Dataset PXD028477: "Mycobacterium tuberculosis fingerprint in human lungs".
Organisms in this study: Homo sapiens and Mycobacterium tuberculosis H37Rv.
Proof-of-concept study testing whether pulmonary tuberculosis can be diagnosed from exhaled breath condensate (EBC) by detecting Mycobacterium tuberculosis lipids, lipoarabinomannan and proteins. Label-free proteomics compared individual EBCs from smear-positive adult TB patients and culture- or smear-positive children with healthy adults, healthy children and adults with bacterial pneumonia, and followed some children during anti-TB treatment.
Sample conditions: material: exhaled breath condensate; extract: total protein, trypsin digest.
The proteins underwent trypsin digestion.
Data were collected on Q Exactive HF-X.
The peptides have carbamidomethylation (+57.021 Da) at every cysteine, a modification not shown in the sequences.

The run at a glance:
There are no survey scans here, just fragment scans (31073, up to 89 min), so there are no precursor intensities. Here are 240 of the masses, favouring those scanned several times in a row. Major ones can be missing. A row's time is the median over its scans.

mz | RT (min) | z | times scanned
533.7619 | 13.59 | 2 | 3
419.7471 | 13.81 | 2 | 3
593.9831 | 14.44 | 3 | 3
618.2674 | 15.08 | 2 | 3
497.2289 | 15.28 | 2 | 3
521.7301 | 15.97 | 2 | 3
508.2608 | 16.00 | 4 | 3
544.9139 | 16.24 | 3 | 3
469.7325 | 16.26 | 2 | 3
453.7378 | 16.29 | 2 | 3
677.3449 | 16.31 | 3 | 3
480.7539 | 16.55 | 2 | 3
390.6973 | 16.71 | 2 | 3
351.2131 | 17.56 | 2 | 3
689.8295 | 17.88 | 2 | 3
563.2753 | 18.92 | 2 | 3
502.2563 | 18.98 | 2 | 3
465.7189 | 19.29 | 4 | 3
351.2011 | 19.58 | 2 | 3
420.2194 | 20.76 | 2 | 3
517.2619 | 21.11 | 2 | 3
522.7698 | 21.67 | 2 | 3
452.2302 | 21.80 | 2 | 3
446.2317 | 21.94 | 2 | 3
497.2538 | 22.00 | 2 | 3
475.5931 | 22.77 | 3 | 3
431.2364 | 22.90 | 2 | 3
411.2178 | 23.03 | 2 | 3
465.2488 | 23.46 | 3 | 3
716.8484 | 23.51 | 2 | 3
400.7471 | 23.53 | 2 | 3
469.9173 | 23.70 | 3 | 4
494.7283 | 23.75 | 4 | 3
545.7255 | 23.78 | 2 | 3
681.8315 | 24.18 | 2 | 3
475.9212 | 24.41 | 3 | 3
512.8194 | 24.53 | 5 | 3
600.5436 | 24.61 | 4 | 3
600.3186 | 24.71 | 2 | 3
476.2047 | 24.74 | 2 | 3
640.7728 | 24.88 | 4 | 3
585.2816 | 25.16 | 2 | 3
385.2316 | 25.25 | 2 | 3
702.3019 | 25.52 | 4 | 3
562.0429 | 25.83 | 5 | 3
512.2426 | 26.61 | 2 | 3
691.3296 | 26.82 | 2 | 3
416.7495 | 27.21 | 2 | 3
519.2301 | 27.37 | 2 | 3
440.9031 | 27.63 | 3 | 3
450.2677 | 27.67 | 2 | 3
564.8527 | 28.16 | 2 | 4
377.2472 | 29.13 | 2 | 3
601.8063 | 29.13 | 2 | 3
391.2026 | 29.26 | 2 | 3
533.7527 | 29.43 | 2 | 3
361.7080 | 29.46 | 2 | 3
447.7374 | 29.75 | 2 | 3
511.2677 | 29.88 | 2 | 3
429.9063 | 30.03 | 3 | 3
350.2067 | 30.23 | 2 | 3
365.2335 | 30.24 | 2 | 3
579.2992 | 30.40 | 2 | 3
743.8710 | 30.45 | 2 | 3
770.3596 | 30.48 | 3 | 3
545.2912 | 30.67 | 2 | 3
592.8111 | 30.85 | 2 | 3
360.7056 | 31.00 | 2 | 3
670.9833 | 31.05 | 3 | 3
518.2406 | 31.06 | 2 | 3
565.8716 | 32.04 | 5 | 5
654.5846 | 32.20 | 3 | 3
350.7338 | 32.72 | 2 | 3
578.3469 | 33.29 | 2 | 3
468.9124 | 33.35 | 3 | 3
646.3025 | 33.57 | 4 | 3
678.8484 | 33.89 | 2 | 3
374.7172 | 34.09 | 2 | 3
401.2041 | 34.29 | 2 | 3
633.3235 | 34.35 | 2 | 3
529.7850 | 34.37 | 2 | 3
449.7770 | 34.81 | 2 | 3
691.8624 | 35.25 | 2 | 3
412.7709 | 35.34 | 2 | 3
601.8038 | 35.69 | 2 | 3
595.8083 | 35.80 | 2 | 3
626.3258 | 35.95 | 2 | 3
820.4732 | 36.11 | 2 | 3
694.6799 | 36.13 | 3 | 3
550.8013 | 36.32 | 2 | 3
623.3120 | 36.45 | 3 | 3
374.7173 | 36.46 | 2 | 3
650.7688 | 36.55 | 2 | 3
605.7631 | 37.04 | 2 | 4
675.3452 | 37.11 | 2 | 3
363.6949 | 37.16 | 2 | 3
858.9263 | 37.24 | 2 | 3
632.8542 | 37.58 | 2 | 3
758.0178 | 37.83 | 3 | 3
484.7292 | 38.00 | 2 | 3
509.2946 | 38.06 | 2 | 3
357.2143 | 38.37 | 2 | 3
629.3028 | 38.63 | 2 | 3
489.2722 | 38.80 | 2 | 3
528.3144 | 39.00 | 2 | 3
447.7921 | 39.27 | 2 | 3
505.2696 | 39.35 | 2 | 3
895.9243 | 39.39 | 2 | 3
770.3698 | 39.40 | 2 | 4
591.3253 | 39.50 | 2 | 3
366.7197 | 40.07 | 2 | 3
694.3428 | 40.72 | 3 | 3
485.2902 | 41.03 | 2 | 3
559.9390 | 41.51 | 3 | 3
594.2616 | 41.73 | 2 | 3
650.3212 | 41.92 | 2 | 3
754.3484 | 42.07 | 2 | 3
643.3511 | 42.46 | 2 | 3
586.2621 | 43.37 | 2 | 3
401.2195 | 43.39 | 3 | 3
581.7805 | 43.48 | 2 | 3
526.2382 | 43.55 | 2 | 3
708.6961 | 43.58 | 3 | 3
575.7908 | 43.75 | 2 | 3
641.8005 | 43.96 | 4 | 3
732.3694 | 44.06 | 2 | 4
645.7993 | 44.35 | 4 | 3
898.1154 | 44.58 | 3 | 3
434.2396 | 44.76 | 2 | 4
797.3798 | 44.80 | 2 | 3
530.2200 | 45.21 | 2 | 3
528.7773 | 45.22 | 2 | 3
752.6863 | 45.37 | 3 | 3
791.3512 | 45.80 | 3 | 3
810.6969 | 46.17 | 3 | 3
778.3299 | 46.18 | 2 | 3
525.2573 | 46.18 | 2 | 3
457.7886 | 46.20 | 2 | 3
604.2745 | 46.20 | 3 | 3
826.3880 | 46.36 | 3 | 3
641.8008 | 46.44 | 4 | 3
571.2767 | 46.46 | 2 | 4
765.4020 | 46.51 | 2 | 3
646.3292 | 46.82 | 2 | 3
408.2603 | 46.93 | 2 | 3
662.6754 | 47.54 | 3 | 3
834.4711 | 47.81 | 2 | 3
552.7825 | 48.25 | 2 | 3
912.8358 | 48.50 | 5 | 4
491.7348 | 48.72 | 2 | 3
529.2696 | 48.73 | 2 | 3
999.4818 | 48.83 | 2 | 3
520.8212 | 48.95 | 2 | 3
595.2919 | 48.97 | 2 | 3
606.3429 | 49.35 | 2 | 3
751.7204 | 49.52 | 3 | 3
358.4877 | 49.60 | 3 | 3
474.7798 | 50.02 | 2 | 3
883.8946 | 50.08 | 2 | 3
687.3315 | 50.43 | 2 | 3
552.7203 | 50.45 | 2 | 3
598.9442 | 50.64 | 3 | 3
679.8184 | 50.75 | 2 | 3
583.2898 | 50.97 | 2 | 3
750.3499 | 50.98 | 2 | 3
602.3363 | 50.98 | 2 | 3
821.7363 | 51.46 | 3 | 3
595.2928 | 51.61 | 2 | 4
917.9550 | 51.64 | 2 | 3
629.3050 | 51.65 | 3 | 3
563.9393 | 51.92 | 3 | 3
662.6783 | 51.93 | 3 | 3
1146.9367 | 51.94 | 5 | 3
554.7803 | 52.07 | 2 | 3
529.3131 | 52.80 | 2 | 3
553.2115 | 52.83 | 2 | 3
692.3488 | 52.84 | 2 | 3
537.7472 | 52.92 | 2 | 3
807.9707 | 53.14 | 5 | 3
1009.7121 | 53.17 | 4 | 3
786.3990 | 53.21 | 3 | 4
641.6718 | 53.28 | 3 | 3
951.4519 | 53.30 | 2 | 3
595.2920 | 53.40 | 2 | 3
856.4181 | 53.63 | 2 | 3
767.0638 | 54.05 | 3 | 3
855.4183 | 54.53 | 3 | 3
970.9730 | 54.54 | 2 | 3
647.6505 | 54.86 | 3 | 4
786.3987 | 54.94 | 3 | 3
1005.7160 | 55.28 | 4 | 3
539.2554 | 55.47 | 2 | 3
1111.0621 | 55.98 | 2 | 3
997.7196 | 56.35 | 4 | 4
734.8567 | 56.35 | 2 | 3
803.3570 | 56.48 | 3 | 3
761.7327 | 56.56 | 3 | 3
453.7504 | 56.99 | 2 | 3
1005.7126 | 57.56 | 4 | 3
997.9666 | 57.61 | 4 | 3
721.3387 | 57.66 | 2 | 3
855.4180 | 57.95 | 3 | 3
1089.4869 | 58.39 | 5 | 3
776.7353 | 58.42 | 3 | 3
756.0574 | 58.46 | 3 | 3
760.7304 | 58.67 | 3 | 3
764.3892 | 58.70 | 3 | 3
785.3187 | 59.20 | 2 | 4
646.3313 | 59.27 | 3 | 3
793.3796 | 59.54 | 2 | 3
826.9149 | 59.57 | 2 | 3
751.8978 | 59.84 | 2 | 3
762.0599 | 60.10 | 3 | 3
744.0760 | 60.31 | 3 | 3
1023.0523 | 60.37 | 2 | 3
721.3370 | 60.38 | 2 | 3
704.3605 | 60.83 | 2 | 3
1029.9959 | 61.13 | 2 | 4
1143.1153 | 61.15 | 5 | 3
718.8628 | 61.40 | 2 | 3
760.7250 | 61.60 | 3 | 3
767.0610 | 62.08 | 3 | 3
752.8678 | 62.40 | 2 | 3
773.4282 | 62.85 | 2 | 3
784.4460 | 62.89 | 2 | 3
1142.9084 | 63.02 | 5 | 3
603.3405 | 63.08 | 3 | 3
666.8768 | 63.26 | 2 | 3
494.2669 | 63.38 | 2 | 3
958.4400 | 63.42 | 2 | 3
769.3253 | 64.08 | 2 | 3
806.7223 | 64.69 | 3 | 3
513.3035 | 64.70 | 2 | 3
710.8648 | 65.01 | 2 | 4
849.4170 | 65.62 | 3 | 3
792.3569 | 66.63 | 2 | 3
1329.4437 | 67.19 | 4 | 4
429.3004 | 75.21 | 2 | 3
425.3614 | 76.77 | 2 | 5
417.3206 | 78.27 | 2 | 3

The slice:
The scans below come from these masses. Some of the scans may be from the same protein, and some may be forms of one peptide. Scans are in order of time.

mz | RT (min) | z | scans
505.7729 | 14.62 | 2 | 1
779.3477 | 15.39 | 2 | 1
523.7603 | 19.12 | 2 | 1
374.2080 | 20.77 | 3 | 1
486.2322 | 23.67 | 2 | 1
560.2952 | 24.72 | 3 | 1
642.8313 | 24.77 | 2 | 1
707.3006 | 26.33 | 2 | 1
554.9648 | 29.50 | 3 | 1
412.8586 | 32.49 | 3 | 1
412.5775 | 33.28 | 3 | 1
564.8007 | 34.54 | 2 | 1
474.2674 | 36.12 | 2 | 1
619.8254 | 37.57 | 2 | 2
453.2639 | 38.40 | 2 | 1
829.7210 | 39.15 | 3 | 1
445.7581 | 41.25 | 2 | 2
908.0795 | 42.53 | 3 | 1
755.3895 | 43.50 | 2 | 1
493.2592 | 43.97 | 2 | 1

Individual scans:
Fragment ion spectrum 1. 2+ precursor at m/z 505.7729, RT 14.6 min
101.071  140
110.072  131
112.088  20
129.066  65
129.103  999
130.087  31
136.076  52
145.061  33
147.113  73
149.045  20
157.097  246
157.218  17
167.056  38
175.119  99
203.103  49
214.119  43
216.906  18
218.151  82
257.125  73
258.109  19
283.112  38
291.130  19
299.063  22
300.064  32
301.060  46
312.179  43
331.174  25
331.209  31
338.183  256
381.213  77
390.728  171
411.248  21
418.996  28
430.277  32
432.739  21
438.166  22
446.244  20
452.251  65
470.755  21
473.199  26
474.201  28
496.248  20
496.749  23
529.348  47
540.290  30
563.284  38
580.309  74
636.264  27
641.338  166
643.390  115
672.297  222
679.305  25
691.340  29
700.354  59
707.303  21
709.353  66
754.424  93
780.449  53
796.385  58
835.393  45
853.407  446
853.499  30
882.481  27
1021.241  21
Ranking: {"GAQITEVHR": 0.99}
Explained peaks: a2 at 101.071; immonium H at 110.072; immonium R-NH3 at 112.088; b2 at 129.066; y1 at 175.119; b3 at 257.125; y2 at 312.179; y3 at 411.248; y7-H2O^2 at 432.739; y4 at 540.290; y5 at 641.338; y6 at 754.424; y7 at 882.481
Likely also present: GVGSEQAYAK/2 at m/z 505.25, with y1 at 147.113; b2 at 157.097; b3 at 214.119; y2 at 218.151; y3 at 381.213; y4 at 452.251; y5 at 580.309; y6 at 709.353; y7 at 796.385; y8 at 853.407

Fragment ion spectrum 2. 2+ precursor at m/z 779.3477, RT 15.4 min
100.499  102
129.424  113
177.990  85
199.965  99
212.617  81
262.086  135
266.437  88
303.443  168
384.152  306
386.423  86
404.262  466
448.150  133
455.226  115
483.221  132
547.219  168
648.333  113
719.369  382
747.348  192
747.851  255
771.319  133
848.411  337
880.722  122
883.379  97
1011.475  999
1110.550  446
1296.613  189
Ranking: {"GGM(ox)GEVYEAEDTRK": 0.99}
Explained peaks: b3 at 262.086; b5-CH4SO at 384.152; y3 at 404.262; b5 at 448.150; b6-CH4SO at 483.221; b6 at 547.219; y5 at 648.333; y6 at 719.369; precursor-CH4SO^2 at 747.348; precursor-CH4SO^2 13C at 747.851; y7 at 848.411; y8 at 1011.475; y9 at 1110.550; y11 at 1296.613

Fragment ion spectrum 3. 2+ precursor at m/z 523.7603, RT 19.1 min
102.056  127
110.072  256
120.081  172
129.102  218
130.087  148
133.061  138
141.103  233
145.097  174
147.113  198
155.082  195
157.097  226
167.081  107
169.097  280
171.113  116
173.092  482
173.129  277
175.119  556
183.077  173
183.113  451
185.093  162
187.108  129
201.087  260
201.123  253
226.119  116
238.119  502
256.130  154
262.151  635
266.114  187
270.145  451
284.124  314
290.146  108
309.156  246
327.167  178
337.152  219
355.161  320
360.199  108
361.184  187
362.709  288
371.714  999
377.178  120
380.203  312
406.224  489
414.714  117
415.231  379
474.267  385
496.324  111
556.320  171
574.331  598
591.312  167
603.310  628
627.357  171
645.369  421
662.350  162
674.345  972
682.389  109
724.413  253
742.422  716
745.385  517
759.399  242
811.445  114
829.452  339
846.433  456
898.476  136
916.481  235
Ranking: {"EATAAELADR": 0.99}
Explained peaks: a1 at 102.056; a2 at 173.092; y1 at 175.119; b2-H2O at 183.077; b2 at 201.087; b3-H2O at 284.124; y2 at 290.146; b4-H2O at 355.161; y3 at 361.184; y8-H2O^2 at 414.714; y4 at 474.267; y5 at 603.310; y6 at 674.345; y7 at 745.385; y8 at 846.433

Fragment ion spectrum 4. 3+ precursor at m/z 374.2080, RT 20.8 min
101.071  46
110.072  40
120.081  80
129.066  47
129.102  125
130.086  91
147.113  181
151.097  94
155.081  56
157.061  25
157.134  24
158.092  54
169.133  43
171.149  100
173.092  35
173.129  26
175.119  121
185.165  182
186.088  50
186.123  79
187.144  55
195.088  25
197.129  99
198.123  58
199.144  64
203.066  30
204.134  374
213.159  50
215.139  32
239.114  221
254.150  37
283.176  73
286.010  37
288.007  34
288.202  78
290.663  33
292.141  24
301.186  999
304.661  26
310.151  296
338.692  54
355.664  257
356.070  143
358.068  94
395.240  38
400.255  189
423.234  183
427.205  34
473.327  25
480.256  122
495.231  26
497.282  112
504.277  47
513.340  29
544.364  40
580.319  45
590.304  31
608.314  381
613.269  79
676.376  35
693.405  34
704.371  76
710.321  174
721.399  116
Ranking: {"LVVVPGEHDR": 0.99}
Explained peaks: immonium H at 110.072; y1-NH3 at 158.092; y1 at 175.119; a2 at 185.165; b2 at 213.159; y6^2 at 355.664; y3 at 427.205; y5 at 613.269; y6 at 710.321
Likely also present: THAIGQIVPGK/3 at m/z 374.22, with y1 at 147.113; y2 at 204.134; b2 at 239.114; y3 at 301.186; b3 at 310.151; y4 at 400.255; b4 at 423.234; b5 at 480.256; y5 at 513.340; b6 at 608.314; b7 at 721.399

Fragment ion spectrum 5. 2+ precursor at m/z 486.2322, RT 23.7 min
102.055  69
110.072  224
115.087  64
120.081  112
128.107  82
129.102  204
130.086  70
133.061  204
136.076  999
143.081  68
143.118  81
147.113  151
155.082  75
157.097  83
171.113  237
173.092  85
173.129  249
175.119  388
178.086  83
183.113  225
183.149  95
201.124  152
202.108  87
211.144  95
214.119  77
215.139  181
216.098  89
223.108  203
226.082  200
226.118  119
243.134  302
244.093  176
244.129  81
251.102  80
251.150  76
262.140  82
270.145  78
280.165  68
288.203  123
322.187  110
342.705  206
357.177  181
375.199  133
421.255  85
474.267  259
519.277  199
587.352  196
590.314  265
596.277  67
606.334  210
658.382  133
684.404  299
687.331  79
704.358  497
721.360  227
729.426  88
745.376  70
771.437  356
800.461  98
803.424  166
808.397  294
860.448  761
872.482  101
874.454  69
Ranking: {"YSDNAVFR": 0.99}
Explained peaks: immonium F at 120.081; immonium Y at 136.076; y1 at 175.119; a2 at 223.108; b2 at 251.102; y2 at 322.187; y3 at 421.255; y5 at 606.334; y6 at 721.360; y7 at 808.397

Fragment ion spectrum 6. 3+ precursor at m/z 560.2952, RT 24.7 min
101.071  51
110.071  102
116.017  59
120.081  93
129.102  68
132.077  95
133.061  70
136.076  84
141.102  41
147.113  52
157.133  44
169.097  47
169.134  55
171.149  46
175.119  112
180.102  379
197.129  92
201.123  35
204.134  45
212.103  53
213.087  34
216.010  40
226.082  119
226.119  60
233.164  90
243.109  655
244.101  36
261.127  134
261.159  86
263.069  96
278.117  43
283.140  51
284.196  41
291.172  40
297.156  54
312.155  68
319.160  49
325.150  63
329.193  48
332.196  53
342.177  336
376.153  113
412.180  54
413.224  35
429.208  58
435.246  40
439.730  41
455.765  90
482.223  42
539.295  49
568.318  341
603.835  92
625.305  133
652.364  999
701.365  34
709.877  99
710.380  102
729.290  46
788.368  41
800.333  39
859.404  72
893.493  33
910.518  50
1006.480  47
Ranking: {"LM(ox)DPAPQPSQLRPGR": 0.99}
Explained peaks: immonium Q at 101.071; y1 at 175.119; b2-CH4SO at 197.129; b2 at 261.127; internal-APQ at 297.156; b3-CH4SO at 312.155; y3 at 329.193; b3 at 376.153; y12^3 at 435.246; y8^2 at 455.765; y10^2 at 568.318; y11^2 at 603.835; y12^2 at 652.364; y13-NH3^2 at 701.365; y13^2 at 709.877; y13^2 13C at 710.380; y8-NH3 at 893.493; y8 at 910.518

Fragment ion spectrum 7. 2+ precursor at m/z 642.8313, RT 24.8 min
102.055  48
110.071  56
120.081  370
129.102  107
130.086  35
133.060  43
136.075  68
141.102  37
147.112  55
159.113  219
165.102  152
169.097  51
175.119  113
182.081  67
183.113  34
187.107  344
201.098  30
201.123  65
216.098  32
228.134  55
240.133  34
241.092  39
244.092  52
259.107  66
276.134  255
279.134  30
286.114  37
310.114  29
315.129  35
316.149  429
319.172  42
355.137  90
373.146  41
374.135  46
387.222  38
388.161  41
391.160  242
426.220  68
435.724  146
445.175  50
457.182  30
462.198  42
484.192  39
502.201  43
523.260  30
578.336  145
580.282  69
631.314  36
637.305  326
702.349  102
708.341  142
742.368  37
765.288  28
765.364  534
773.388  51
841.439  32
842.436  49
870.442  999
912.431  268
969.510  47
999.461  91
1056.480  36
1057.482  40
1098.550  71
Ranking: {"SVEVPAAAENAAR": 0.99}
Explained peaks: immonium E at 102.055; a2 at 159.113; b2-H2O at 169.097; y1 at 175.119; b2 at 187.107; internal-PAA at 240.133; internal-AEN at 315.129; b3 at 316.149; y9^2 at 435.724; y6 at 631.314; y7 at 702.349; y8 at 773.388; y9 at 870.442; y10 at 969.510; y11 at 1098.550

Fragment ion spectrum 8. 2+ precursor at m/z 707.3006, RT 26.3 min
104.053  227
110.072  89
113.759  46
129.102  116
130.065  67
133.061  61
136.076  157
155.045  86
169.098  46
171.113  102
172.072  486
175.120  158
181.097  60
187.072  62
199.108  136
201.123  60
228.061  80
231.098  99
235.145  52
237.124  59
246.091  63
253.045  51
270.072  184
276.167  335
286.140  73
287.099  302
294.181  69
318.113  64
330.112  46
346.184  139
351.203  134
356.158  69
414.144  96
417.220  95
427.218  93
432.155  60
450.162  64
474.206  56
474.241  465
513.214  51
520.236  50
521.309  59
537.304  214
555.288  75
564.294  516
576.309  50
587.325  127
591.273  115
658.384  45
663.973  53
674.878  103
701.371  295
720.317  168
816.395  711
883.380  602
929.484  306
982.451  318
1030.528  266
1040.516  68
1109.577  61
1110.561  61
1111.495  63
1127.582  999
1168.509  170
Ranking: {"GGMGEVYEAEDTR": 0.99}
Explained peaks: immonium M at 104.053; immonium Y at 136.076; y1 at 175.120; b3 at 246.091; y2 at 276.167; internal-GEV at 286.140; internal-MGE at 318.113; b5-H2O at 414.144; b5 at 432.155; b6-H2O at 513.214; y4 at 520.236; y5 at 591.273; y6 at 720.317; y7 at 883.380; y8 at 982.451; y9 at 1111.495; y10 at 1168.509
Likely also present: NGDPTIDNLGAGNR/2 at m/z 707.34, with b2 at 172.072; b3 at 287.099; y3 at 346.184; y4 at 417.220; y5 at 474.241; y6 at 587.325; y7 at 701.371; y8 at 816.395; y9 at 929.484; y10 at 1030.528; y11 at 1127.582

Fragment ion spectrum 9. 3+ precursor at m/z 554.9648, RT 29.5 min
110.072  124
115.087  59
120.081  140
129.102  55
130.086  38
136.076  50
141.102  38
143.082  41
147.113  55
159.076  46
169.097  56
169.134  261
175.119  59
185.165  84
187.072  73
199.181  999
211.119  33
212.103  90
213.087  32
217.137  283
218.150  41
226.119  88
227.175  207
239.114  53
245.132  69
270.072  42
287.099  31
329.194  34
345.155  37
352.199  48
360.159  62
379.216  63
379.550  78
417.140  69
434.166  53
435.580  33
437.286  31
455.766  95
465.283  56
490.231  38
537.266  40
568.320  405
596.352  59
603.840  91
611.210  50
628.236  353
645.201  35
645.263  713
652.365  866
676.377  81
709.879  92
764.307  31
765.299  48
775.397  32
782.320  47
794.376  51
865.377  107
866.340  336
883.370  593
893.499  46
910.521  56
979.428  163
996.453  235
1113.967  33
Compared with scan 6, this peptide measures about 15.99 Da lighter. The peaks in common include scan 6's y1, y3, y8, y8^2, y10^2, y11^2, y12^2 and y13^2. Shifted by that mass: scan 6's b2 to 245.132, b3 to 360.159.
Ranking: {"LMDPAPQPSQLRPGR": 0.99}
Explained peaks: y1 at 175.119; a2 at 217.137; b2 at 245.132; y3 at 329.194; b3 at 360.159; y8^2 at 455.766; y10^2 at 568.320; y11^2 at 603.840; y12^2 at 652.365; y13^2 at 709.879; y14^2 at 775.397; y8-NH3 at 893.499; y8 at 910.521

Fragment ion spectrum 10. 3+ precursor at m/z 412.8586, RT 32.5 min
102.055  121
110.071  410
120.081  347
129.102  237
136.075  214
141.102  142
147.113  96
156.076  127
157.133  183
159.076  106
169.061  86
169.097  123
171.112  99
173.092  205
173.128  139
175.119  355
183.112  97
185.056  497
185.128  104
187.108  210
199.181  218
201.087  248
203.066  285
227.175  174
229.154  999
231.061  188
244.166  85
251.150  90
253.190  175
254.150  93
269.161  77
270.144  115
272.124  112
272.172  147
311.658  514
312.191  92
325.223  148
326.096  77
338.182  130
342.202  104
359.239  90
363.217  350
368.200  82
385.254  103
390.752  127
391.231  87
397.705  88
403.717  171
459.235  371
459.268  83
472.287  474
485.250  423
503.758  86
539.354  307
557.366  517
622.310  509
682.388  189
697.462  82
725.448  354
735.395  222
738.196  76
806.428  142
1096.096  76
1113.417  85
Ranking: {"DDAEALHFYR": 0.99}
Explained peaks: immonium E at 102.055; immonium H at 110.071; immonium F at 120.081; immonium Y at 136.075; y1 at 175.119; a2 at 203.066; b2 at 231.061; internal-AEA at 272.124; y4^2 at 311.658; y2 at 338.182; y5^2 at 368.200; y6^2 at 403.717; y7-H2O^2 at 459.235; y3 at 485.250; y8^2 at 503.758; y4 at 622.310; y5 at 735.395; y6 at 806.428

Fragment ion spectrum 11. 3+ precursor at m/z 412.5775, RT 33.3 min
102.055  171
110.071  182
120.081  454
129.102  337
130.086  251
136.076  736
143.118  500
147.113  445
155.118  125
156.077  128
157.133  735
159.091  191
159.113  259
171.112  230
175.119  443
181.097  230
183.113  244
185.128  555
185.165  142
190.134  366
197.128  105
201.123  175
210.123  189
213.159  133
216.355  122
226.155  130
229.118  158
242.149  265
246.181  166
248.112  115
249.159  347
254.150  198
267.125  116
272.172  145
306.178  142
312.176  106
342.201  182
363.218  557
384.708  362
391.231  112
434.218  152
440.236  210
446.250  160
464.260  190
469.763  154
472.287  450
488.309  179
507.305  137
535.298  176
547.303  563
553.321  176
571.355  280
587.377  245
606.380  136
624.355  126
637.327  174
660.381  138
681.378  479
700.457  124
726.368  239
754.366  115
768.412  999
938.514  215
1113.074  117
Ranking: {"IALGISGAIQHR": 0.99}
Explained peaks: immonium H at 110.071; a2 at 157.133; y1 at 175.119; b2 at 185.128; internal-ALG at 242.149; y2 at 312.176; y7^2 at 384.708; y3 at 440.236; y9^2 at 469.763; y4 at 553.321; y5 at 624.355; y6 at 681.378; y7 at 768.412; y9 at 938.514

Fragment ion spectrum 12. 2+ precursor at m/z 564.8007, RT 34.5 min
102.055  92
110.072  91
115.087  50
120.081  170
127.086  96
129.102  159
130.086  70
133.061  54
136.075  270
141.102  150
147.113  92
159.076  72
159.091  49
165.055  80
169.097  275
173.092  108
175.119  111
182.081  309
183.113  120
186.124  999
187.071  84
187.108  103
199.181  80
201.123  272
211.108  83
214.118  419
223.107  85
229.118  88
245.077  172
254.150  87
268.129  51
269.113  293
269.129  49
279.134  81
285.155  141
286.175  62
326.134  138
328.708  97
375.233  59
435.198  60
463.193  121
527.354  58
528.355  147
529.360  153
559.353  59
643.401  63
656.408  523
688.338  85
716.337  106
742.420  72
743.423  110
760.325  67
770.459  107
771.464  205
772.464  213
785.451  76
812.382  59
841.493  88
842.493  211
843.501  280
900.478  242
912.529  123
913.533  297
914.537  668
Ranking: {"EVDEPALLSR": 0.99}
Explained peaks: a1 at 102.055; y1 at 175.119; a2 at 201.123; b2-H2O at 211.108; b2 at 229.118; b3-H2O at 326.134; y6^2 at 328.708; y3 at 375.233; y5 at 559.353; y6 at 656.408; y7 at 785.451; y8 at 900.478

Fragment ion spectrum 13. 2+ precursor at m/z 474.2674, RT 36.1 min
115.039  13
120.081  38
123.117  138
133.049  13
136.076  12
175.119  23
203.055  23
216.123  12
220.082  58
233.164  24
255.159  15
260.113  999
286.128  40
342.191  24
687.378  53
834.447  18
Ranking: {"LFGAAEAIR": 0.90}
Explained peaks: immonium F at 120.081; y1 at 175.119; a2 at 233.164; y7 at 687.378; y8 at 834.447

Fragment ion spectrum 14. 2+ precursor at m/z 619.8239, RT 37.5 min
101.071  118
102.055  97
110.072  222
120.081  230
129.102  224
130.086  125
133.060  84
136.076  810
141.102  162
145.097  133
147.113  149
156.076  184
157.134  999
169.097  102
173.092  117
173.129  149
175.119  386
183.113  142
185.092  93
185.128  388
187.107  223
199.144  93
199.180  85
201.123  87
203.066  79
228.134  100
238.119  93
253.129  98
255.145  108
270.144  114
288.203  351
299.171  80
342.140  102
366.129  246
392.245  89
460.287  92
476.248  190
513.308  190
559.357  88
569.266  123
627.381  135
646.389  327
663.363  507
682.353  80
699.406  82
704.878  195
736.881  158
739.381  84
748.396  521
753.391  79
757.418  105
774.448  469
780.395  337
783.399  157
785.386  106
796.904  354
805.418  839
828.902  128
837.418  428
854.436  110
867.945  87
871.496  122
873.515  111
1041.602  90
Ranking: {"SDYVQSVTALR": 0.99}
Explained peaks: immonium Q at 101.071; immonium Y at 136.076; y1 at 175.119; b2 at 203.066; y2 at 288.203; b3 at 366.129; y4 at 460.287; y5 at 559.357; y6 at 646.389; y7-NH3 at 757.418; y7 at 774.448; y8 at 873.515

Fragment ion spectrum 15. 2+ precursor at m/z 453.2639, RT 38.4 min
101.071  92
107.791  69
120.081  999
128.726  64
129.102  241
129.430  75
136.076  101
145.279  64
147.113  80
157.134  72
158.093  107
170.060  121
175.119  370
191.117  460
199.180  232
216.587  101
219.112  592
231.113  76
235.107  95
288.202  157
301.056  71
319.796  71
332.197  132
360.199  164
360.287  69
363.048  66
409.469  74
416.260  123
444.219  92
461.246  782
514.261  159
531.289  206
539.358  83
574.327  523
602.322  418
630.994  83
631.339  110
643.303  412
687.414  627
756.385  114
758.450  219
Ranking: {"FALLTGGAR": 0.99}
Explained peaks: immonium F at 120.081; y1-NH3 at 158.093; y1 at 175.119; a2 at 191.117; b2 at 219.112; b3 at 332.197; y4 at 360.199; y5-NH3 at 444.219; y5 at 461.246; y6 at 574.327; y7 at 687.414; y8 at 758.450

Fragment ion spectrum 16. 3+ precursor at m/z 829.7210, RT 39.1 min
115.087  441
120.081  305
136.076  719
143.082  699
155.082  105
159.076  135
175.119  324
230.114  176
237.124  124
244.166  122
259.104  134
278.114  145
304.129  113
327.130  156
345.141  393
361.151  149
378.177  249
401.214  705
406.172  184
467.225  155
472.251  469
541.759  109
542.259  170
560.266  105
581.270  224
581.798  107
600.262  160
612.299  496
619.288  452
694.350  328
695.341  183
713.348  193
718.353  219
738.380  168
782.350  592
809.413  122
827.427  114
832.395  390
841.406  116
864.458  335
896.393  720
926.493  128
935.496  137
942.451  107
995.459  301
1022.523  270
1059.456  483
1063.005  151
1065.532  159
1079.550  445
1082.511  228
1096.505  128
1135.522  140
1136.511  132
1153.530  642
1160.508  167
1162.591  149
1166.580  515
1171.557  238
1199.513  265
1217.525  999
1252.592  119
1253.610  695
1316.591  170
Ranking: {"AASDPGLTQTGTAVGTYNYM(ox)APER": 0.99}
Explained peaks: a2 at 115.087; immonium Y at 136.076; b2 at 143.082; internal-PG at 155.082; internal-AS at 159.076; y1 at 175.119; b3 at 230.114; internal-YN at 278.114; b4-H2O at 327.130; b4 at 345.141; y3 at 401.214; y4 at 472.251; y10-H2O^2 at 600.262; b7 at 612.299; y5 at 619.288; b8-H2O at 695.341; b8 at 713.348; y6-CH4SO at 718.353; y6 at 782.350; y7-CH4SO at 832.395; b9 at 841.406; y7 at 896.393; b10 at 942.451; y8-CH4SO at 995.459; y8 at 1059.456; y20-H2O^2 at 1063.005; b12-H2O at 1082.511; y9-CH4SO at 1096.505; y10-CH4SO at 1153.530; y9 at 1160.508; b13 at 1171.557; y10-H2O at 1199.513; y10 at 1217.525; y11-CH4SO at 1252.592; b14-NH3 at 1253.610; y11 at 1316.591

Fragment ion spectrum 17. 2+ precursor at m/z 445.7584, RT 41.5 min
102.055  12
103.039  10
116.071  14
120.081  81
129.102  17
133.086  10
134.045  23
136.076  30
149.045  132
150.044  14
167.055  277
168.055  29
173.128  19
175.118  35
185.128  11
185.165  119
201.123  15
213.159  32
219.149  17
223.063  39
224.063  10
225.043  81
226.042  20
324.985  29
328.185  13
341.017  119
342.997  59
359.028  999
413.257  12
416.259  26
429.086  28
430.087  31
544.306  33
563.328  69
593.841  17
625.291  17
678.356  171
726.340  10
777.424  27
Ranking: {"LVDFGIAR": 0.99}
Explained peaks: immonium F at 120.081; y1 at 175.118; a2 at 185.165; b2 at 213.159; b3 at 328.185; y4 at 416.259; y5 at 563.328; y6 at 678.356; y7 at 777.424

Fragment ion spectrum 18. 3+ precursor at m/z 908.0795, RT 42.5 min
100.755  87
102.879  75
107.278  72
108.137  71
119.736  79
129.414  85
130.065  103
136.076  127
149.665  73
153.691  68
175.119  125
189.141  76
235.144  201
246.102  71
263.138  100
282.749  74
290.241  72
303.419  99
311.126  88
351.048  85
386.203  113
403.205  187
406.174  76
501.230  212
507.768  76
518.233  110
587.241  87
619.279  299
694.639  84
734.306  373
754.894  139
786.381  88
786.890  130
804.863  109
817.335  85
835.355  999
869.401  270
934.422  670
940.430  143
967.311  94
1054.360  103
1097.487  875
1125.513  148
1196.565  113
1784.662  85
Ranking: {"TGLNDPDGVAVDNSGNVYVTDTDNNR": 0.99}
Explained peaks: immonium Y at 136.076; y1 at 175.119; internal-VY-CO at 235.144; internal-VY at 263.138; b4 at 386.203; y3 at 403.205; b5 at 501.230; y4 at 518.233; y5 at 619.279; y6 at 734.306; y7 at 835.355; b9 at 869.401; y8 at 934.422; b10 at 940.430; y9 at 1097.487; y10 at 1196.565

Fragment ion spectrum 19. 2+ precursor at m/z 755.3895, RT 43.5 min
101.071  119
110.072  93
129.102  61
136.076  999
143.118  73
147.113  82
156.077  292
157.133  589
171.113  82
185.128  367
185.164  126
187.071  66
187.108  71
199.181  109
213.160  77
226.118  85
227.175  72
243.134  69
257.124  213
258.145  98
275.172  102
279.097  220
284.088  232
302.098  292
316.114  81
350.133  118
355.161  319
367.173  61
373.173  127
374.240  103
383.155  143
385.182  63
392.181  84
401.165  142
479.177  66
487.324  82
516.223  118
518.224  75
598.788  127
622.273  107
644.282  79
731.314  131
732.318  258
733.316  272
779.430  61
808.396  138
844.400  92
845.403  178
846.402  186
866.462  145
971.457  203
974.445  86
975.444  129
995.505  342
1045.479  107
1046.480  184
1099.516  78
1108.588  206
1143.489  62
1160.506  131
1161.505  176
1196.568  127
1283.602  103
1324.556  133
Ranking: {"LISPQYSDNAVFR": 0.90}
Explained peaks: immonium Q at 101.071; immonium Y at 136.076; a2 at 199.181; b2 at 227.175; y10^2 at 598.788; y7 at 808.396; y8 at 971.457; y9 at 1099.516; y10 at 1196.568; y11 at 1283.602

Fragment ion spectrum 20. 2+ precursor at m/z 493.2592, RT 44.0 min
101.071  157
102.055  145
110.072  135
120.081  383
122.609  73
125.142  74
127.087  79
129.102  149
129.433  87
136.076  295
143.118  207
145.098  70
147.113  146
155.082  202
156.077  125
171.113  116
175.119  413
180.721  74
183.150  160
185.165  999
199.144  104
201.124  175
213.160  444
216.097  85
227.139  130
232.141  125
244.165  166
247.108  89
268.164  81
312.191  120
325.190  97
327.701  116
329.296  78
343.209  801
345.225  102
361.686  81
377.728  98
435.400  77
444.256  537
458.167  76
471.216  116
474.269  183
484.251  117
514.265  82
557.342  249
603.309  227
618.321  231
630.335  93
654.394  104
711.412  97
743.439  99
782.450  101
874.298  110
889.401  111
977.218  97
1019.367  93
Ranking: {"(pyro)-QYGPLTPAR": 0.99}
Explained peaks: immonium Q at 101.071; immonium Y at 136.076; y1 at 175.119; a2 at 247.108; internal-GPL at 268.164; internal-PLT at 312.191; y6^2 at 327.701; y3 at 343.209; y4 at 444.256; precursor-H2O^2 at 484.251; y5 at 557.342; y6 at 654.394; y7 at 711.412

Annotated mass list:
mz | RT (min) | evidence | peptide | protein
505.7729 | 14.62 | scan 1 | GAQITEVHR | Probable transcriptional regulatory protein (Probably LuxR/UhpA-family) (O53720)
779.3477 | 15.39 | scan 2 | GGM(ox)GEVYEAEDTRK | pknD
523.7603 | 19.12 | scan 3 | EATAAELADR | hsaC
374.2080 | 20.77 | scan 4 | LVVVPGEHDR | hsaC
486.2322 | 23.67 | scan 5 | YSDNAVFR | pknD
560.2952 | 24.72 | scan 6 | LM(ox)DPAPQPSQLRPGR | pknD
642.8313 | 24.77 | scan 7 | SVEVPAAAENAAR | etfA
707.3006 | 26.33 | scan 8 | GGMGEVYEAEDTR | pknD
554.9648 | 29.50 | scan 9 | LMDPAPQPSQLRPGR | pknD
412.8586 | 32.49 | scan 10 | DDAEALHFYR | hsaC
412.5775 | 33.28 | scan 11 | IALGISGAIQHR | etfA
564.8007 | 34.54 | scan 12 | EVDEPALLSR | Probable transcriptional regulatory protein (Probably LuxR/UhpA-family) (O53720)
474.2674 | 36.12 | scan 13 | LFGAAEAIR | Probable transcriptional regulatory protein (Probably LuxR/UhpA-family) (O53720)
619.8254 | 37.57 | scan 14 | SDYVQSVTALR | Probable transcriptional regulatory protein (Probably LuxR/UhpA-family) (O53720)
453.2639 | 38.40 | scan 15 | FALLTGGAR | Probable transcriptional regulatory protein (Probably LuxR/UhpA-family) (O53720)
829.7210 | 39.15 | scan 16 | AASDPGLTQTGTAVGTYNYM(ox)APER | pknD
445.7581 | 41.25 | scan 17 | LVDFGIAR | pknD
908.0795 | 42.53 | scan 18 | TGLNDPDGVAVDNSGNVYVTDTDNNR | pknD
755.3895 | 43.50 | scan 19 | LISPQYSDNAVFR | pknD
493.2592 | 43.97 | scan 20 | (pyro)-QYGPLTPAR | pknD

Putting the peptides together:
- Scans 1, 12, 13, 14 and 15: 5 peptides of Probable transcriptional regulatory protein (Probably LuxR/UhpA-family) (Rv0386, O53720, Mycobacterium tuberculosis). These scans cover residues 201-209, 409-417, 649-658, 952-960 and 973-983 of its 1085 residues.
- Scans 2, 5, 6, 8, 9, 16, 17, 18, 19 and 20: 9 peptides of Serine/threonine-protein kinase PknD (pknD, P9WI79, Mycobacterium tuberculosis). These scans cover residues 24-37, 45-57, 106-114, 154-185, 227-241 and 549-574 of its 664 residues.
- Scans 3, 4 and 10: 3 peptides of Iron-dependent extradiol dioxygenase (hsaC, P9WNW7, Mycobacterium tuberculosis). These scans cover residues 51-60, 90-99 and 152-161 of its 300 residues.
- Scans 7 and 11: 2 peptides of Electron transfer flavoprotein subunit alpha (etfA, P9WNG9, Mycobacterium tuberculosis). These scans cover residues 168-180 and 259-270 of its 318 residues.